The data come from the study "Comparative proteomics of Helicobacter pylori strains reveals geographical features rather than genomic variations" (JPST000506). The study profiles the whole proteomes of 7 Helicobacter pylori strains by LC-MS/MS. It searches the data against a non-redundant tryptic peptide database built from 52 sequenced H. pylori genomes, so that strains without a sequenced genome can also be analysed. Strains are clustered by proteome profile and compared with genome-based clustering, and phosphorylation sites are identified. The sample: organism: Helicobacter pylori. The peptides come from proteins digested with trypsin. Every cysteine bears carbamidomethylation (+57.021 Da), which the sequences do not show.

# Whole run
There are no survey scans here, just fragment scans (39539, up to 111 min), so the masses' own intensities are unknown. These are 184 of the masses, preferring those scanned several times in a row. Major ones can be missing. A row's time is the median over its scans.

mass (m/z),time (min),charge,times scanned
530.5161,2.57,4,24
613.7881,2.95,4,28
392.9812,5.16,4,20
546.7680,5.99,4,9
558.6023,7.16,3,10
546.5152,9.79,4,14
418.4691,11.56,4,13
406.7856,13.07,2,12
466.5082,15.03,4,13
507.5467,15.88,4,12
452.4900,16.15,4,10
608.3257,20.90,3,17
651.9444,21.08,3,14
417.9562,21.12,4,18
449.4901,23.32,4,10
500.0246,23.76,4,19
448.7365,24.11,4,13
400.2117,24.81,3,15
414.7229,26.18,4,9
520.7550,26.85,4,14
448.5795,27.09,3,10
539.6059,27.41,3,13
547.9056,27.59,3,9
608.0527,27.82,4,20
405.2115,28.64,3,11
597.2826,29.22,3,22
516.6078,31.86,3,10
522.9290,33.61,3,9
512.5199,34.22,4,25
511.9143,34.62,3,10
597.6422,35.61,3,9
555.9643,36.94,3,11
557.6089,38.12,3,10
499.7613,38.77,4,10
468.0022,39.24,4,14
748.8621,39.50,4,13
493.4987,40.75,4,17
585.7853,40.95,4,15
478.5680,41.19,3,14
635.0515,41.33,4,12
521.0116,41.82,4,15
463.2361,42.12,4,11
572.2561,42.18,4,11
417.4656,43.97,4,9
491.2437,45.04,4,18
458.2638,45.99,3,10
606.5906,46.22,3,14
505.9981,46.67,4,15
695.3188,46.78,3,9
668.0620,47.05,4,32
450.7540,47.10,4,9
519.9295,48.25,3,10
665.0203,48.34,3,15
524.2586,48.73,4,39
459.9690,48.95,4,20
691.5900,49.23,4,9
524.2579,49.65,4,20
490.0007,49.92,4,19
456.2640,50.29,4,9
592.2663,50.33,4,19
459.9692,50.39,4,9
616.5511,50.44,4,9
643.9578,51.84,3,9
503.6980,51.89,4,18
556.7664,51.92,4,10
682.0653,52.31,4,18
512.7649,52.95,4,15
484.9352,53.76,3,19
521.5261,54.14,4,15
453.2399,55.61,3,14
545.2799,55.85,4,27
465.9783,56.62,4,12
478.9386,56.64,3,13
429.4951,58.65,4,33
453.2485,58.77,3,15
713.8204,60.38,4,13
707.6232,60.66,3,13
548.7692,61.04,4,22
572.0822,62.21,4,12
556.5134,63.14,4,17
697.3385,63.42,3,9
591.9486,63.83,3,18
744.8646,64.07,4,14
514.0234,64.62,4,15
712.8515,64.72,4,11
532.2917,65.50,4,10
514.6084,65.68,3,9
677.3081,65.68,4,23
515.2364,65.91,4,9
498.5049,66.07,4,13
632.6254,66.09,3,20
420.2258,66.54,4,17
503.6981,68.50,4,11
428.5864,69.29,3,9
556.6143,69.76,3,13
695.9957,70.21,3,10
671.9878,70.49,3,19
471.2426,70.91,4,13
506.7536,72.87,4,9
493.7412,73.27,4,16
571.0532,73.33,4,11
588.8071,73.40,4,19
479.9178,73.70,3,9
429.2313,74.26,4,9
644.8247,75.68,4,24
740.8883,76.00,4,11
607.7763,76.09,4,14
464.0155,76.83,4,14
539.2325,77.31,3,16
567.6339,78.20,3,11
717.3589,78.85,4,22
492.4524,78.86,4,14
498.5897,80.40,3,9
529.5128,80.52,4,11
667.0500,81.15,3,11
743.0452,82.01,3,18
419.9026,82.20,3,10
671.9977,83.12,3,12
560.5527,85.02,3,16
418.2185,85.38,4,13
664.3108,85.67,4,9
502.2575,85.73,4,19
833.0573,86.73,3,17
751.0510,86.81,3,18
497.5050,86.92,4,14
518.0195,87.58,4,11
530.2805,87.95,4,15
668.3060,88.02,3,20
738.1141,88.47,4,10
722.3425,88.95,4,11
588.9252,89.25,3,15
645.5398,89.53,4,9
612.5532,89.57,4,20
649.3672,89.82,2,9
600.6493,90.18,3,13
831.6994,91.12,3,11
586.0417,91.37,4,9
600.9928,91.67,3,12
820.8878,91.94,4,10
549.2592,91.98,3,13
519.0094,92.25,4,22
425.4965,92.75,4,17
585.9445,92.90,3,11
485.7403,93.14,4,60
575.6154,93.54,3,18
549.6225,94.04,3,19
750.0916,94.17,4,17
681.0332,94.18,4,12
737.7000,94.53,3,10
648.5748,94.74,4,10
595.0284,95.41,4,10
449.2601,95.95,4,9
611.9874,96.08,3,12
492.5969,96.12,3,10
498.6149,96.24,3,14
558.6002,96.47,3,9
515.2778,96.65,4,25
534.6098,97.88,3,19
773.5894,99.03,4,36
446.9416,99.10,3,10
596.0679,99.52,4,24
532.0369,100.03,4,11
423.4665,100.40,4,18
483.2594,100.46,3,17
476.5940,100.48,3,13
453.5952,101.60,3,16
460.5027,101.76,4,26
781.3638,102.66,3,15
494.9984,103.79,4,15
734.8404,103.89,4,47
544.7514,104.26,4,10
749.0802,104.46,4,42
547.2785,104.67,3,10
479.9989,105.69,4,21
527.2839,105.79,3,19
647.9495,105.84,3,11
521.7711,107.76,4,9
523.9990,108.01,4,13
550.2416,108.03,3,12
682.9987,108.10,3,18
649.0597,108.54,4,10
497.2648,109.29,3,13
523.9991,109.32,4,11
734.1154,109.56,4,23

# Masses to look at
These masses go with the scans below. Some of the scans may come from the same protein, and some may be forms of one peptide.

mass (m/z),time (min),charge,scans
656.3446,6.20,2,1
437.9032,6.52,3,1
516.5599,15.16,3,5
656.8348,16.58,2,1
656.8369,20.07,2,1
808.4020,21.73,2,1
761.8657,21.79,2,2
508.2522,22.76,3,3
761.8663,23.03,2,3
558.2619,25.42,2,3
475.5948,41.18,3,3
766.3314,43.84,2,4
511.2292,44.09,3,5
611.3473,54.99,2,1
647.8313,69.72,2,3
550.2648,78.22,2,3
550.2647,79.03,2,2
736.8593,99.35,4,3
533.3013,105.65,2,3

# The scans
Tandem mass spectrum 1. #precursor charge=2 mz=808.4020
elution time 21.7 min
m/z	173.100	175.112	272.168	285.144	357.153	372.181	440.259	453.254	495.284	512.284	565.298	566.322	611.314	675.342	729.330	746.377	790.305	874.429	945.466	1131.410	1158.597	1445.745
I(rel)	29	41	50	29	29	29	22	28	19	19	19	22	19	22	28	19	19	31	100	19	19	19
Potential peptides:
#1 GITADNVAQAYHISR [99%]
Annotated peaks: y1 175.112, y4 512.284, y5 675.342, y6 746.377, y7 874.429, y8 945.466, y10 1158.597, y6-NH3 729.330

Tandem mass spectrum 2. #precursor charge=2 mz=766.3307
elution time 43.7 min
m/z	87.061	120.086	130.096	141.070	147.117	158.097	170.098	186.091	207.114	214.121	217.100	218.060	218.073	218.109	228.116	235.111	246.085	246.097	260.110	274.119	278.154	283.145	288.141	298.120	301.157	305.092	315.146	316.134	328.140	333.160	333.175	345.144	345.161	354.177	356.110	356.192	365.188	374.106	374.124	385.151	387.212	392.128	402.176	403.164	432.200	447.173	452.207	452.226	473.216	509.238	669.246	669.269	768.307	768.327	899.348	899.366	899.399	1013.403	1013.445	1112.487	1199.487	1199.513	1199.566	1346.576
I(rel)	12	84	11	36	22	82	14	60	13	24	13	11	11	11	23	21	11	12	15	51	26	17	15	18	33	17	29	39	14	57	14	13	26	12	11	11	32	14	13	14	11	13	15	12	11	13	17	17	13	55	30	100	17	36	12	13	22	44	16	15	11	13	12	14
Potential peptides:
#1 NAFSVNMVCGSSMK [99%]
Annotated peaks: y1 147.117, y2 278.154, y3 365.188, y4 452.226, y5 509.238, y6 669.269, y7 768.327, y8 899.366, y9 1013.403, y10 1112.487, y11 1199.513, y12 1346.576, b2 186.091, b3 333.160, b3-H2O 315.146, b3-NH3 316.134, b4-H2O 402.176, b4-NH3 403.164, a2 158.097, FS-CO internal 207.114, VN internal 214.121, FS-H2O internal 217.100, CG internal 218.060, FS internal 235.111, VC internal 260.110, CGS internal 305.092, VNM internal 345.161, CGSS internal 392.128

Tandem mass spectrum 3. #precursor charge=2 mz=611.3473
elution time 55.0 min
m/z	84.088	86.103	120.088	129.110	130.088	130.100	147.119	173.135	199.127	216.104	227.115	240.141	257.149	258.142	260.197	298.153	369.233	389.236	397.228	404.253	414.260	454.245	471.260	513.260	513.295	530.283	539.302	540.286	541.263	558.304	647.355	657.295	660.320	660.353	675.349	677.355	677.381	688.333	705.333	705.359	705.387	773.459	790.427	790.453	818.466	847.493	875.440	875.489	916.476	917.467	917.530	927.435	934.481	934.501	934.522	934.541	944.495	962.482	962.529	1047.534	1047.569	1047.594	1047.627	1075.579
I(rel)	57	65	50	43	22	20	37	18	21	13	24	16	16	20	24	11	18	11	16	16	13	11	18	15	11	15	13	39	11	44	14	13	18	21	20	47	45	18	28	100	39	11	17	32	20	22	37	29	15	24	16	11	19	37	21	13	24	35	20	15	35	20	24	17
Potential peptides:
#1 RSAVGSFLGSLK [99%]
Annotated peaks: y1 147.119, y2 260.197, y4 404.253, b4 414.260, b5 471.260, b6 558.304, b7 705.359, b8 818.466, b9 875.489, b10 962.529, b11 1075.579, y1-NH3 130.088, y6-NH3 647.355, y8-H2O 790.453, y11-H2O 1047.594, b2-NH3 227.115, b3-NH3 298.153, b4-NH3 397.228, b5-NH3 454.245, b6-H2O 540.286, b6-NH3 541.263, b7-NH3 688.333, b10-H2O 944.495, a1 129.110, a7 677.381, a9 847.493, a10 934.522, SAV-H2O internal 240.141, SAV internal 258.142

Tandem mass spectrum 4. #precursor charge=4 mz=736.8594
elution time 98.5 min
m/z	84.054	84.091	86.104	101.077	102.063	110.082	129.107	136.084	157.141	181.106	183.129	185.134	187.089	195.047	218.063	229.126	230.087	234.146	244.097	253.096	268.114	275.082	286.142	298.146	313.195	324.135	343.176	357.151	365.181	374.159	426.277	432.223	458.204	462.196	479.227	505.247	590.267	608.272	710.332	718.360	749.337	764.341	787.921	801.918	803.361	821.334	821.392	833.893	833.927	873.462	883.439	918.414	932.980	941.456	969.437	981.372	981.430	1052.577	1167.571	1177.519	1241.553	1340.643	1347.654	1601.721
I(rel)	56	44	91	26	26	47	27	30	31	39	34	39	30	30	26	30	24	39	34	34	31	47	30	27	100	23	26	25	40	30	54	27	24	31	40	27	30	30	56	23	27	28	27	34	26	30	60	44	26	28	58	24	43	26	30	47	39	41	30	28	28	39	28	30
Potential peptides:
#1 AIQLAHDSIM[+15.9949]LGRDEVVVCGGVENMSK [99%]
Annotated peaks: y2 234.146, y3 365.181, y4 479.227, y5 608.272, y7 764.341, y8 821.392, y9 981.430, y11^2 590.267, b2 185.134, b3 313.195, b4 426.277, b15^2 833.927, b16^2 883.439, b17^2 932.980, y4-NH3 462.196, y7-NH3^2 374.159, y8-H2O 803.361, b25-NH3^2 1347.654, CGG internal 275.082, GVE internal 286.142, AHD internal 324.135, GRDE internal 458.204

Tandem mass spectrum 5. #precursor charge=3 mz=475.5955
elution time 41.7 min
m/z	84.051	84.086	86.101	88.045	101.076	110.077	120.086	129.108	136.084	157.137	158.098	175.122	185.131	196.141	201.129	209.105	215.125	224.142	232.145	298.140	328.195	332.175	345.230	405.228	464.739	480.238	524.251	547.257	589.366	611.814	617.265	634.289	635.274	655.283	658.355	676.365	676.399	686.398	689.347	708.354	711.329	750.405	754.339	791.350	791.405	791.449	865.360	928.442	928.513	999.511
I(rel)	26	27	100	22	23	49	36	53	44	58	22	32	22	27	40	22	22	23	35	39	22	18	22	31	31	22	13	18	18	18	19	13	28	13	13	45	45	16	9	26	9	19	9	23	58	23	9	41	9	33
Potential peptides:
#1 AIQLAHDAIM[+15.9949]LGR [45%]
#2 AIQLAHDSIMLGR [45%]
Annotated peaks (top candidate): y1 175.122, y2 232.145, y3 345.230, y6 676.365, y7 791.405, y8 928.442, y8^2 464.739, y9 999.511, b2 185.131, y1-NH3 158.098, y3-NH3 328.195, y11-H2O^2 611.814, a2 157.137

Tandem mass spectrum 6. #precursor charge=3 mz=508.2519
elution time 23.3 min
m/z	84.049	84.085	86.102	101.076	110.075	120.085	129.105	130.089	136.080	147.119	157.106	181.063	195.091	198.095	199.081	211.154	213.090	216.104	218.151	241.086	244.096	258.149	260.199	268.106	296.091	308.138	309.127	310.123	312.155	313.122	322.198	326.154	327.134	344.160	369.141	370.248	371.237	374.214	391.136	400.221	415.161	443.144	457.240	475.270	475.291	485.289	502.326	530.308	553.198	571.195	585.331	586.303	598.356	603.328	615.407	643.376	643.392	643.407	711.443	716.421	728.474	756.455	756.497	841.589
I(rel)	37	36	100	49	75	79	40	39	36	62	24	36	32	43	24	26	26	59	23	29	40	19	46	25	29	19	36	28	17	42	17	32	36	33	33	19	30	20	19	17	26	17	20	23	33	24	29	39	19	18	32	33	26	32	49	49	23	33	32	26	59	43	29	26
Potential peptides:
#1 EEQDSFALQSQLK [90%]
Annotated peaks: y2 260.199, y4 475.291, y5 603.328, y6 716.421, y1-H2O 129.105, y1-NH3 130.089, y3-H2O 370.248, y3-NH3 371.237, y5-H2O 585.331, y5-NH3 586.303, b2-H2O 241.086, b3-H2O 369.141, b5-H2O 571.195

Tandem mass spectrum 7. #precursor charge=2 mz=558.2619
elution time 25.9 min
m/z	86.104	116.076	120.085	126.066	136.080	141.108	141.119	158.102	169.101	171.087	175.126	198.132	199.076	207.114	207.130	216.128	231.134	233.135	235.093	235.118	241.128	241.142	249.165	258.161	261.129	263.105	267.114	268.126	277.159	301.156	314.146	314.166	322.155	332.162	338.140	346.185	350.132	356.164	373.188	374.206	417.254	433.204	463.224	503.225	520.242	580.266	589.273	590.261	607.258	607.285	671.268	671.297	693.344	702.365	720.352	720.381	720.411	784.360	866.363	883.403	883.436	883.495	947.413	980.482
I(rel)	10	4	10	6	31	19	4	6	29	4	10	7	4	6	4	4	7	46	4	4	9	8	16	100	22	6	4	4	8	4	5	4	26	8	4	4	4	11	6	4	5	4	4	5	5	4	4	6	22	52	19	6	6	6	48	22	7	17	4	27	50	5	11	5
Potential peptides:
#1 APYLSFDM[+15.9949]R [99%]
Annotated peaks: y2 322.155, y5 671.268, y6 784.360, y7 947.413, b2 169.101, b3 332.162, y3-CH4SO 373.188, y4-CH4SO 520.242, y5-CH4SO 607.285, y7-CH4SO 883.436, y8-CH4SO 980.482, b3-H2O 314.146, a2 141.108

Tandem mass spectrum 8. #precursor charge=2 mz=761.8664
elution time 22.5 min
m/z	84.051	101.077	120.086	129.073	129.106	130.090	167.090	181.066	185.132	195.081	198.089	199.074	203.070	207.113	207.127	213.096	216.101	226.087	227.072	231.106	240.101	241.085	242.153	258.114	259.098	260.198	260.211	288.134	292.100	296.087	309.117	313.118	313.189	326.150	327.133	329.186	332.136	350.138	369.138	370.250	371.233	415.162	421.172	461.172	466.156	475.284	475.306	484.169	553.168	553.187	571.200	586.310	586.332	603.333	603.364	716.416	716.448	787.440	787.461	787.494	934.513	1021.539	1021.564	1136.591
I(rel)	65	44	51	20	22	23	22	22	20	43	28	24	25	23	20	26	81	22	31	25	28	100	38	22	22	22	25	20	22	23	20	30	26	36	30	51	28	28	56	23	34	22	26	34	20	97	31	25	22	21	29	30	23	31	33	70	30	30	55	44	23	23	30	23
Same neutral mass as scan 6, at another charge. Recurring here: that scan's y2, y4, y5 and y6.
Potential peptides:
#1 EEQDSFALQSQLK [99%]
Annotated peaks: y2 260.198, y4 475.284, y5 603.333, y6 716.416, y7 787.461, y8 934.513, y9 1021.564, y10 1136.591, b2 259.098, y1-NH3 130.090, y3-NH3 371.233, y5-NH3 586.310, b2-H2O 241.085, b3-H2O 369.138, b4-H2O 484.169, b5-H2O 571.200, a2 231.106, ALQ internal 313.189, DSF internal 350.138, DSFA internal 421.172

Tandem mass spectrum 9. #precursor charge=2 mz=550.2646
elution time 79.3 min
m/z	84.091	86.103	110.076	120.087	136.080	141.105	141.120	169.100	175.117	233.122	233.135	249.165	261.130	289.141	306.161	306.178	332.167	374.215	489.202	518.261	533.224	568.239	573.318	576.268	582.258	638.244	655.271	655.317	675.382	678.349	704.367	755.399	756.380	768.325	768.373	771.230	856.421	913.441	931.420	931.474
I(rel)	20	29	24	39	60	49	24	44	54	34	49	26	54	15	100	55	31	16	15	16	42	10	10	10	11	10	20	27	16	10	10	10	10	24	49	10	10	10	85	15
Compared with scan 7, the neutral mass is about 15.99 Da lighter. Shared peaks include scan 7's b2 and b3. Shifted by that mass: scan 7's y2 to 306.161, y5 to 655.271, y6 to 768.373, y7 to 931.420.
Potential peptides:
#1 APYLSFDMR [99%]
Annotated peaks: y1 175.117, y2 306.161, y4 568.239, y5 655.271, y6 768.373, y7 931.420, b2 169.100, b3 332.167, y2-NH3 289.141, y5-NH3 638.244, y7-H2O 913.441, a2 141.105

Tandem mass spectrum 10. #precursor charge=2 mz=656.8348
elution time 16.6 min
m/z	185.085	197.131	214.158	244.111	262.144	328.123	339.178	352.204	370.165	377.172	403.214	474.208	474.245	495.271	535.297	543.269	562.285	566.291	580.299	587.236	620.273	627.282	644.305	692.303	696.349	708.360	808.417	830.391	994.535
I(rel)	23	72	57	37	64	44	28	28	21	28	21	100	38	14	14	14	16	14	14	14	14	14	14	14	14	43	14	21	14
Potential peptides:
#1 QIQLDAGIPN[+0.9840]DK [40%]
#2 something else [60%]
Annotated peaks: y2 262.144, y3 377.172, y4 474.208, y6 644.305, y8 830.391, y6-NH3 627.282, b3-H2O 352.204, b5-H2O 580.299, b7-H2O 708.360, a2 214.158

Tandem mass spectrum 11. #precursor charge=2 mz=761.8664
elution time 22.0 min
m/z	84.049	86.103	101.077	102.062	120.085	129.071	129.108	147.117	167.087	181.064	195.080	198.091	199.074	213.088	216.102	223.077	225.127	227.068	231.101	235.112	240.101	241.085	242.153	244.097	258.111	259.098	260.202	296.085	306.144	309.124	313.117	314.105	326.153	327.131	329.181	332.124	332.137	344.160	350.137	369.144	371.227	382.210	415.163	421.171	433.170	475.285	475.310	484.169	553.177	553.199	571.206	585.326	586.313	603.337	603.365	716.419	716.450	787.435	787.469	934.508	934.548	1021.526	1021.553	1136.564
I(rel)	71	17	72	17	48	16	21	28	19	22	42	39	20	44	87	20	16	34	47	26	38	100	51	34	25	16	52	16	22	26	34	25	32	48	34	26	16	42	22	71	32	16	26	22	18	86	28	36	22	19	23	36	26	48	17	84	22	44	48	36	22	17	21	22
Same precursor as scan 8. The peaks in common include scan 8's b2, y2, y4, y5, y6, y7 and y9.
Potential peptides:
#1 EEQDSFALQSQLK [99%]
Annotated peaks: y1 147.117, y2 260.202, y4 475.285, y5 603.337, y6 716.419, y7 787.469, y8 934.548, y9 1021.553, y10 1136.564, b2 259.098, y3-NH3 371.227, y5-H2O 585.326, y5-NH3 586.313, b2-H2O 241.085, b3-H2O 369.144, b4-H2O 484.169, b5-H2O 571.206, a2 231.101, SFA internal 306.144, LQS internal 329.181, DSF-H2O internal 332.124, QSQ internal 344.160, DSF internal 350.137, DSFA internal 421.171

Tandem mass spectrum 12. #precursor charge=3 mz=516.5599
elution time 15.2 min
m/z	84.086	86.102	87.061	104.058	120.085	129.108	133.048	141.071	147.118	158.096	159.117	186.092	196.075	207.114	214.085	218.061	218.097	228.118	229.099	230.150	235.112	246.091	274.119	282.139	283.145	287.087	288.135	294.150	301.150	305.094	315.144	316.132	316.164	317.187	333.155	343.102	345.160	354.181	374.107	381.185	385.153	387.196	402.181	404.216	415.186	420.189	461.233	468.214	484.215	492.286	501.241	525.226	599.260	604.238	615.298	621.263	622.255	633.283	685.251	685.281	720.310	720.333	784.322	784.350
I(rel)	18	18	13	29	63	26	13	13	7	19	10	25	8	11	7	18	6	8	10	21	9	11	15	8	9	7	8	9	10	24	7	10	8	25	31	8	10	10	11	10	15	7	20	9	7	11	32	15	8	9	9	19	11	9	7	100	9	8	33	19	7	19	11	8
Relative to scan 2, the neutral mass is about 16.01 Da heavier. Recurring here: scan 2's b2, b3 and y1. Shifted by that mass: scan 2's y7 to 784.322.
Potential peptides:
#1 NAFSVNMVCGSSM[+15.9949]K [99%]
Annotated peaks: y1 147.118, y2 294.150, y3 381.185, y4 468.214, y5 525.226, y6 685.251, y7 784.322, b2 186.092, b3 333.155, b4 420.189, b6 633.283, y2-CH4SO 230.150, y3-CH4SO 317.187, y4-CH4SO 404.216, y5-CH4SO 461.233, y6-CH4SO 621.263, y7-CH4SO 720.333, y11-H2O^2 599.260, b3-H2O 315.144, b3-NH3 316.132, b4-H2O 402.181, b5-H2O 501.241, b6-H2O 615.298, a2 158.096, SVN-H2O internal 283.145, SVN internal 301.150, CGS internal 305.094, VNM internal 345.160

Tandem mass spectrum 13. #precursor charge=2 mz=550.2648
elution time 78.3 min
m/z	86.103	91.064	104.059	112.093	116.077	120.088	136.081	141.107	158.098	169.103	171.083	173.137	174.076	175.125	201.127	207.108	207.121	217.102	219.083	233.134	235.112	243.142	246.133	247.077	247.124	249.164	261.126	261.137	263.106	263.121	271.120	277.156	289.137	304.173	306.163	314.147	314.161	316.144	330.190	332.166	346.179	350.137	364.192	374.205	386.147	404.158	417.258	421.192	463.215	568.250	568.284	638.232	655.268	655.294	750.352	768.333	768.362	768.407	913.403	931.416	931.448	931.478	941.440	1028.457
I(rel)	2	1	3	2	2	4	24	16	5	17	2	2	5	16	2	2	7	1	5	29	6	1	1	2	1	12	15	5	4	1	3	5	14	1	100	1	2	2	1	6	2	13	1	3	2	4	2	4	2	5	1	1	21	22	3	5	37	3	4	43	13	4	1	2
Same precursor as scan 9. Shared peaks include scan 9's b2, b3, y2, y4 and y6.
Potential peptides:
#1 APYLSFDMR [99%]
Annotated peaks: y1 175.125, y2 306.163, y3 421.192, y4 568.250, y5 655.294, y6 768.362, y7 931.448, y8 1028.457, b2 169.103, b3 332.166, y1-NH3 158.098, y2-NH3 289.137, y3-NH3 404.158, y6-H2O 750.352, y7-H2O 913.403, b3-H2O 314.147, a2 141.107, a3 304.173, LS internal 201.127, SF-H2O internal 217.102, DM-CO internal 219.083, PY-CO internal 233.134, SF internal 235.112, DM internal 247.077, YL-CO internal 249.164, PY internal 261.126, FD internal 263.106, YL internal 277.156, YLS-H2O internal 346.179, SFD internal 350.137, YLS internal 364.192

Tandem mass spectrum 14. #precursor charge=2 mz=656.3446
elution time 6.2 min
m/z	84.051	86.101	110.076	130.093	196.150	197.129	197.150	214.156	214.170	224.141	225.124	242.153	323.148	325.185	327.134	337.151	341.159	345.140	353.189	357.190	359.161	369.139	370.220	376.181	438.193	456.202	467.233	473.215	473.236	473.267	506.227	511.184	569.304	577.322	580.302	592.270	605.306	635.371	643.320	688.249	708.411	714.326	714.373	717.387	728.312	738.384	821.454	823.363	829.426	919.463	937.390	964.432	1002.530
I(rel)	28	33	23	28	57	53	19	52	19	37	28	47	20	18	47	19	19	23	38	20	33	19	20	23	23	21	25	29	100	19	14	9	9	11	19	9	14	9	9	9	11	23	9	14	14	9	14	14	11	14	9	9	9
Potential peptides:
#1 QIQLDAGIPNDK [99%]
Annotated peaks: y3 376.181, y4 473.236, y6 643.320, y7 714.373, y8 829.426, b2 242.153, b3 370.220, y3-NH3 359.161, y4-NH3 456.202, y5-NH3 569.304, b2-H2O 224.141, b2-NH3 225.124, b3-NH3 353.189, b5-H2O 580.302, b8-H2O 821.454, b9-NH3 919.463, a2 214.156, IPN internal 325.185, PND internal 327.134

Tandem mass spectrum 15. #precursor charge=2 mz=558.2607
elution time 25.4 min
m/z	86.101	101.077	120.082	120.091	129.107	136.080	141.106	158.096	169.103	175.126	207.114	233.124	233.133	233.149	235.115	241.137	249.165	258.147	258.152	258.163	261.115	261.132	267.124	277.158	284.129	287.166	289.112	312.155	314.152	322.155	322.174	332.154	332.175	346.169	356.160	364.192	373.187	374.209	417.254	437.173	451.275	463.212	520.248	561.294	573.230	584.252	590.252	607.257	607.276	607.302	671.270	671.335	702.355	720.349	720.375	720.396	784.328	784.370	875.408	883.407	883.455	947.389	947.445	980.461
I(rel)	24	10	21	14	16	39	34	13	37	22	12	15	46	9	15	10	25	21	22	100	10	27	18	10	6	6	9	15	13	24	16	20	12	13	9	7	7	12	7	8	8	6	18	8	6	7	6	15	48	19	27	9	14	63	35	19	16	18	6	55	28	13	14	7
Same precursor as scan 7. Shared peaks include that scan's b2, b3, y2, y5 and y6.
Potential peptides:
#1 APYLSFDM[+15.9949]R [99%]
Annotated peaks: y1 175.126, y2 322.155, y3 437.173, y4 584.252, y5 671.270, y6 784.370, y7 947.445, b2 169.103, b3 332.154, y1-NH3 158.096, y2-CH4SO 258.152, y3-CH4SO 373.187, y4-CH4SO 520.248, y6-CH4SO 720.375, b3-H2O 314.152, a2 141.106, YLS internal 364.192, PYL internal 374.209, imm(F) 120.082

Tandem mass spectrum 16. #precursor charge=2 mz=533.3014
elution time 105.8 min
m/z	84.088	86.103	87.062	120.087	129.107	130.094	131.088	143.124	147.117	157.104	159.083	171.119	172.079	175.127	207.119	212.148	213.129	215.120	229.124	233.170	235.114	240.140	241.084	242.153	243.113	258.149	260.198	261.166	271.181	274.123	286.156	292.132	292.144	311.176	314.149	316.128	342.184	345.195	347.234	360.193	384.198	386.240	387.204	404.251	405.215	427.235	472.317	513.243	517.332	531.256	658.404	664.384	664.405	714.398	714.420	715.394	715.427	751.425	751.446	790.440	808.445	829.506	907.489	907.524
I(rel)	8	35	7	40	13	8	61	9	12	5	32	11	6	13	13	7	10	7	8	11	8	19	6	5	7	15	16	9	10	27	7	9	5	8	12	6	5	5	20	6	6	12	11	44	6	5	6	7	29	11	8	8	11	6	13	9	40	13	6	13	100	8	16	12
Against scan 3, this peptide measures about 156.09 Da lighter. The peaks in common include scan 3's y1, y2 and y4.
Potential peptides:
#1 SAVGSFLGSLK [99%]
Annotated peaks: y1 147.117, y2 260.198, y3 347.234, y4 404.251, y5 517.332, y6 664.405, y7 751.425, y8 808.445, y9 907.524, b2 159.083, b3 258.149, y4-H2O 386.240, y8-H2O 790.440, b3-H2O 240.140, b5-H2O 384.198, b6-H2O 531.256, GSF-H2O internal 274.123, GSF internal 292.132, GSFL internal 405.215

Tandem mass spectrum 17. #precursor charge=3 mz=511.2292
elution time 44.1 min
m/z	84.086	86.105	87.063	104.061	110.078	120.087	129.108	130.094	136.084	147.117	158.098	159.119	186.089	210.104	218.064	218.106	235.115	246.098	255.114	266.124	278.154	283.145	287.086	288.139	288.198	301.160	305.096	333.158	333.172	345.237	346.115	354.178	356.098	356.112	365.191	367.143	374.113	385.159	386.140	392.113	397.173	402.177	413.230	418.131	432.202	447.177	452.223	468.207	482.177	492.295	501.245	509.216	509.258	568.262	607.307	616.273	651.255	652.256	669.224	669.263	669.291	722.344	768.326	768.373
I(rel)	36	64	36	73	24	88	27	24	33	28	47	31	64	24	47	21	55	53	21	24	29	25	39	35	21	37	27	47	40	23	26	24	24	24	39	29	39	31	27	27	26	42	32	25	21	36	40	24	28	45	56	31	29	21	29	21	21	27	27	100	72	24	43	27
Same neutral mass as scan 2, in a different charge state and at about the same time. Shared peaks include scan 2's b2, b3, y1, y2, y3, y4, y6 and y7.
Potential peptides:
#1 NAFSVNMVCGSSMK [99%]
Annotated peaks: y1 147.117, y2 278.154, y3 365.191, y4 452.223, y5 509.258, y5^2 255.114, y6 669.263, y7 768.326, b2 186.089, b3 333.158, y4-NH3^2 218.106, y6-H2O 651.255, y6-NH3 652.256, b4-H2O 402.177, b5-H2O 501.245, b6-NH3 616.273, a2 158.098, CGS-H2O internal 287.086, CGS internal 305.096, SVNM internal 432.202

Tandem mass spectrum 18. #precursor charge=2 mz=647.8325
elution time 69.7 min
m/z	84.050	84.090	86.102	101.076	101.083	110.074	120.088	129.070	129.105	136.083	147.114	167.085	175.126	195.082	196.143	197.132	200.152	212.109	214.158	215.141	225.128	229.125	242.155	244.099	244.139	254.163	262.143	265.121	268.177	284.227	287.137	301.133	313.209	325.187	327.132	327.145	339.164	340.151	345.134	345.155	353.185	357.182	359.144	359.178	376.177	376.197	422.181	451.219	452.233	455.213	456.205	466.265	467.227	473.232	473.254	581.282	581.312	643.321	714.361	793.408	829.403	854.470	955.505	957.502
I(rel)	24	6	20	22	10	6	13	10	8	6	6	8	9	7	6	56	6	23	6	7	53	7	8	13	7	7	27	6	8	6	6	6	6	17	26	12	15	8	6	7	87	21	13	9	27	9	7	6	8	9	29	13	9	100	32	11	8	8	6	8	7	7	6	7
Against scan 14, the neutral mass is about 17.02 Da lighter. Shared peaks include scan 14's y3, y4, y6 and y7. Shifted by that mass: scan 14's b2 to 225.128.
Potential peptides:
#1 [-17.0265]-QIQLDAGIPNDK [99%]
Annotated peaks: y1 147.114, y2 262.143, y3 376.177, y4 473.232, y6 643.321, y7 714.361, y8 829.403, b2 225.128, b3 353.185, b4 466.265, b5 581.282, y1-H2O 129.105, y2-H2O 244.139, y3-NH3 359.144, y4-H2O 455.213, y4-NH3 456.205, a2 197.132, a3 325.187, PND internal 327.132, QLD internal 357.182

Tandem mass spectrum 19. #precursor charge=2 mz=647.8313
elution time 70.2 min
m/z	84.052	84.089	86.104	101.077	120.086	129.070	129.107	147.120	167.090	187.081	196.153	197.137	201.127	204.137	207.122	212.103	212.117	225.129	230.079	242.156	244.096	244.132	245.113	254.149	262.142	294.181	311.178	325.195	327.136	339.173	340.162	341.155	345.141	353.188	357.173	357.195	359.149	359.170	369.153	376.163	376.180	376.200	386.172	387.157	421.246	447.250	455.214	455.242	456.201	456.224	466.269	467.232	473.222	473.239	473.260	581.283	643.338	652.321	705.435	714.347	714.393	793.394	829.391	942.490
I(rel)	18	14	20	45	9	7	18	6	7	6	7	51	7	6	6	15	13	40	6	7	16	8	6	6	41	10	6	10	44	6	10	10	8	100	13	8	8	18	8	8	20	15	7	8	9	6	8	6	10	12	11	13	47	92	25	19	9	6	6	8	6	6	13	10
The same precursor as scan 18. Shared peaks include scan 18's b2, b3, b4, b5, y2, y3, y4 and y8.
Potential peptides:
#1 [-17.0265]-QIQLDAGIPNDK [99%]
Annotated peaks: y2 262.142, y3 376.180, y4 473.239, y6 643.338, y7 714.393, y8 829.391, y9 942.490, b2 225.129, b3 353.188, b4 466.269, b5 581.283, b6 652.321, y2-H2O 244.132, y2-NH3 245.113, y3-NH3 359.149, y4-H2O 455.214, y4-NH3 456.201, a3 325.195, AG internal 129.070, PN internal 212.103, ND internal 230.079, DAG internal 244.096, PND internal 327.136, QLD internal 357.173

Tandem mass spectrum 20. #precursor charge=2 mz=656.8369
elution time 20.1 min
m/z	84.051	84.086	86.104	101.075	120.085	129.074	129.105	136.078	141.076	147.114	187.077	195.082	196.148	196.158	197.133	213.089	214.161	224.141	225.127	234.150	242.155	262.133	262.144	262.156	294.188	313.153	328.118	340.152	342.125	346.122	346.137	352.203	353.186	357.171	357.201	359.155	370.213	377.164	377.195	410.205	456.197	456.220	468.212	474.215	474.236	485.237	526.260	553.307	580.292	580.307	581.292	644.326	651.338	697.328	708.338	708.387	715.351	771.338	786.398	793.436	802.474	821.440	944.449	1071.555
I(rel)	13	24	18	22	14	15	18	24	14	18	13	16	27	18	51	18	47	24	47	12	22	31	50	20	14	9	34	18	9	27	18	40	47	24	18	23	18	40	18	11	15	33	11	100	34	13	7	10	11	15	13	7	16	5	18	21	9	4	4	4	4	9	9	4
Compared with scan 14, the neutral mass is about 0.98 Da heavier. The peaks in common include that scan's b2 and b3. Shifted by that mass: that scan's y3 to 377.164, y4 to 474.215, y7 to 715.351.
Potential peptides:
#1 QIQLDAGIPN[+0.9840]DK [98%]
Annotated peaks: y1 147.114, y2 262.144, y3 377.164, y4 474.215, y6 644.326, y7 715.351, y10 1071.555, b2 242.155, b3 370.213, y1-H2O 129.105, y3-H2O 359.155, y4-H2O 456.220, y7-H2O 697.328, b2-H2O 224.141, b2-NH3 225.127, b3-H2O 352.203, b3-NH3 353.186, b5-H2O 580.307, b5-NH3 581.292, b6-H2O 651.338, b7-H2O 708.387, b8-H2O 821.440, a1 101.075, a2 214.161, DA internal 187.077, PN[+0.9840] internal 213.089, PN[+0.9840]D internal 328.118

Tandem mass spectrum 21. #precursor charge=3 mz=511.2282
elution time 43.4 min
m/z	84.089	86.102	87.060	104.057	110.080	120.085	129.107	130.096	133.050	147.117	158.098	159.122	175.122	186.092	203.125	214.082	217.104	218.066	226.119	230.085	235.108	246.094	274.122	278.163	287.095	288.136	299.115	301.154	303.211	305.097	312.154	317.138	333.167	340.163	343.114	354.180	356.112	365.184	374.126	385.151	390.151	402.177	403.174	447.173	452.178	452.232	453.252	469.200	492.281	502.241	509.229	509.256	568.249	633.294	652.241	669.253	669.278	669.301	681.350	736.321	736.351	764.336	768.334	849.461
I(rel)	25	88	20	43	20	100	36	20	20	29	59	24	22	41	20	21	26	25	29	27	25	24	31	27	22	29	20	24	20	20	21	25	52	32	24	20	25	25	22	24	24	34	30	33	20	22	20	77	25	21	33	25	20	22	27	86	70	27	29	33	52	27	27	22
The same precursor as scan 17. Recurring here: scan 17's b2, b3, y1, y3, y4, y6 and y7.
Potential peptides:
#1 NAFSVNMVCGSSMK [99%]
Annotated peaks: y1 147.117, y2 278.163, y3 365.184, y4 452.232, y5 509.229, y6 669.278, y7 768.334, b2 186.092, b3 333.167, b6 633.294, b7 764.336, y1-H2O 129.107, y6-NH3 652.241, b4-H2O 402.177, b4-NH3 403.174, b5-NH3 502.241, a1 87.060, a2 158.098, a7 736.351, SVN internal 301.154, CGS internal 305.097, imm(M) 104.057, imm(F) 120.085

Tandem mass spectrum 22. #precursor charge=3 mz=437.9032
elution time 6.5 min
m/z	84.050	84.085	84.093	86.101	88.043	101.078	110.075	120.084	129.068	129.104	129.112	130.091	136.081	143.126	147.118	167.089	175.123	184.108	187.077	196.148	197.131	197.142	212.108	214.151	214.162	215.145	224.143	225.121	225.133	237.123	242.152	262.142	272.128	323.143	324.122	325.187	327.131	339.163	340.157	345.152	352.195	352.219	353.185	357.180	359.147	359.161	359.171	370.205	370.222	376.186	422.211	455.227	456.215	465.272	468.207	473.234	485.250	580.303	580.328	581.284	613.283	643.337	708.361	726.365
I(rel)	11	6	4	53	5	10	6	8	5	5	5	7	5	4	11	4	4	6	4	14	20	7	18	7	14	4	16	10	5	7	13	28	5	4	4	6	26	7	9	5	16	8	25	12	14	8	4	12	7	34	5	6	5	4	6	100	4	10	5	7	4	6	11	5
Same neutral mass as scan 14, in a different charge state and at about the same time. Shared peaks include scan 14's b2, y3 and y4.
Potential peptides:
#1 QIQLDAGIPNDK [99%]
Annotated peaks: y1 147.118, y2 262.142, y3 376.186, y4 473.234, y4^2 237.123, y6 643.337, b2 242.152, b3 370.205, b7 726.365, y1-H2O 129.104, y1-NH3 130.091, y3-NH3 359.161, y4-H2O 455.227, y4-NH3 456.215, b2-H2O 224.143, b2-NH3 225.121, b3-H2O 352.195, b3-NH3 353.185, b4-H2O 465.272, b5-H2O 580.303, b5-NH3 581.284, b7-H2O 708.361, a2 214.151, AG internal 129.068, PN-CO internal 184.108, PN internal 212.108, IPN internal 325.187, PND internal 327.131, QLD internal 357.180, imm(D) 88.043

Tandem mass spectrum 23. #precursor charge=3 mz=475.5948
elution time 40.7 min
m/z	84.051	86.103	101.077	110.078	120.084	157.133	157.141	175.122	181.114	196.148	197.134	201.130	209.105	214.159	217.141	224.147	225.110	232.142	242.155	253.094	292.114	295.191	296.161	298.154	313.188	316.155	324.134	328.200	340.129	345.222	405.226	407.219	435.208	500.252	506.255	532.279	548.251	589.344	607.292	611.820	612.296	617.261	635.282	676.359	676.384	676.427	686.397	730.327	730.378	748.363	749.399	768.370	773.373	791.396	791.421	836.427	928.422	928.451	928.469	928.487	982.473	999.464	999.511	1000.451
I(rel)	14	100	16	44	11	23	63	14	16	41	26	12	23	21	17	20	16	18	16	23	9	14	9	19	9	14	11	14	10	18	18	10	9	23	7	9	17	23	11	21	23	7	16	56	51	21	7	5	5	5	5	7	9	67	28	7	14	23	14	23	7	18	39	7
Potential peptides:
#1 AIQLAHDSIMLGR [99%]
Annotated peaks: y1 175.122, y2 232.142, y3 345.222, y5 589.344, y6 676.384, y7 791.396, y8 928.469, y9 999.511, y9^2 500.252, b3 313.188, b7 749.399, b8 836.427, y3-NH3 328.200, y9-NH3 982.473, y11-H2O^2 611.820, b3-NH3 296.161, b10-NH3^2 532.279, a2 157.133, DSI internal 316.155, AHD internal 324.134, HDS internal 340.129

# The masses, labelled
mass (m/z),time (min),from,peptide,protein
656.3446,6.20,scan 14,QIQLDAGIPNDK,a variant or close relative of Acetyl-CoA C-acetyltransferase (A0A438XPS7)
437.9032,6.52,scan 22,QIQLDAGIPNDK,a variant or close relative of Acetyl-CoA C-acetyltransferase (A0A438XPS7)
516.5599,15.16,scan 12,NAFSVNMVCGSSM[+15.9949]K,Acetyl-CoA C-acetyltransferase (A0A438XPS7)
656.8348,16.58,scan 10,QIQLDAGIPN[+0.9840]DK (only a guess),"a variant or close relative of Acetyl-CoA C-acetyltransferase (A0A438XPS7), if the peptide is right"
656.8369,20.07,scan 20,QIQLDAGIPN[+0.9840]DK,a variant or close relative of Acetyl-CoA C-acetyltransferase (A0A438XPS7)
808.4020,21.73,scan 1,GITADNVAQAYHISR,Acetyl-CoA C-acetyltransferase (A0A438XPS7)
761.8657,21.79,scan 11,EEQDSFALQSQLK,a variant or close relative of Acetyl-CoA C-acetyltransferase (A0A438XPS7)
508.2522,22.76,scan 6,EEQDSFALQSQLK,a variant or close relative of Acetyl-CoA C-acetyltransferase (A0A438XPS7)
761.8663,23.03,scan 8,EEQDSFALQSQLK,a variant or close relative of Acetyl-CoA C-acetyltransferase (A0A438XPS7)
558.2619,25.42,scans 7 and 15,APYLSFDM[+15.9949]R,Acetyl-CoA C-acetyltransferase (A0A438XPS7)
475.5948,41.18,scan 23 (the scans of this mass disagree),AIQLAHDSIMLGR,Acetyl-CoA C-acetyltransferase (A0A438XPS7)
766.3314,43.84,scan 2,NAFSVNMVCGSSMK,Acetyl-CoA C-acetyltransferase (A0A438XPS7)
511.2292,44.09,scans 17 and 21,NAFSVNMVCGSSMK,Acetyl-CoA C-acetyltransferase (A0A438XPS7)
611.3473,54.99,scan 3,RSAVGSFLGSLK,Acetyl-CoA C-acetyltransferase (A0A438XPS7)
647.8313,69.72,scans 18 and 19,[-17.0265]-QIQLDAGIPNDK,a variant or close relative of Acetyl-CoA C-acetyltransferase (A0A438XPS7)
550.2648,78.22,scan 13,APYLSFDMR,Acetyl-CoA C-acetyltransferase (A0A438XPS7)
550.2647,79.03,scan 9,APYLSFDMR,Acetyl-CoA C-acetyltransferase (A0A438XPS7)
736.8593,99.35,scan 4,AIQLAHDSIM[+15.9949]LGRDEVVVCGGVENMSK,Acetyl-CoA C-acetyltransferase (A0A438XPS7)
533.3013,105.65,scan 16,SAVGSFLGSLK,Acetyl-CoA C-acetyltransferase (A0A438XPS7)

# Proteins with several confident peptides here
- Scans 1, 2, 3, 4, 6, 7, 8, 9, 11, 12, 13, 14, 15, 16, 17, 18, 19, 20, 21, 22 and 23: 9 peptides of Acetyl-CoA C-acetyltransferase (EC518_04185, A0A438XPS7) or of its close relatives. Scan 10 may belong here too.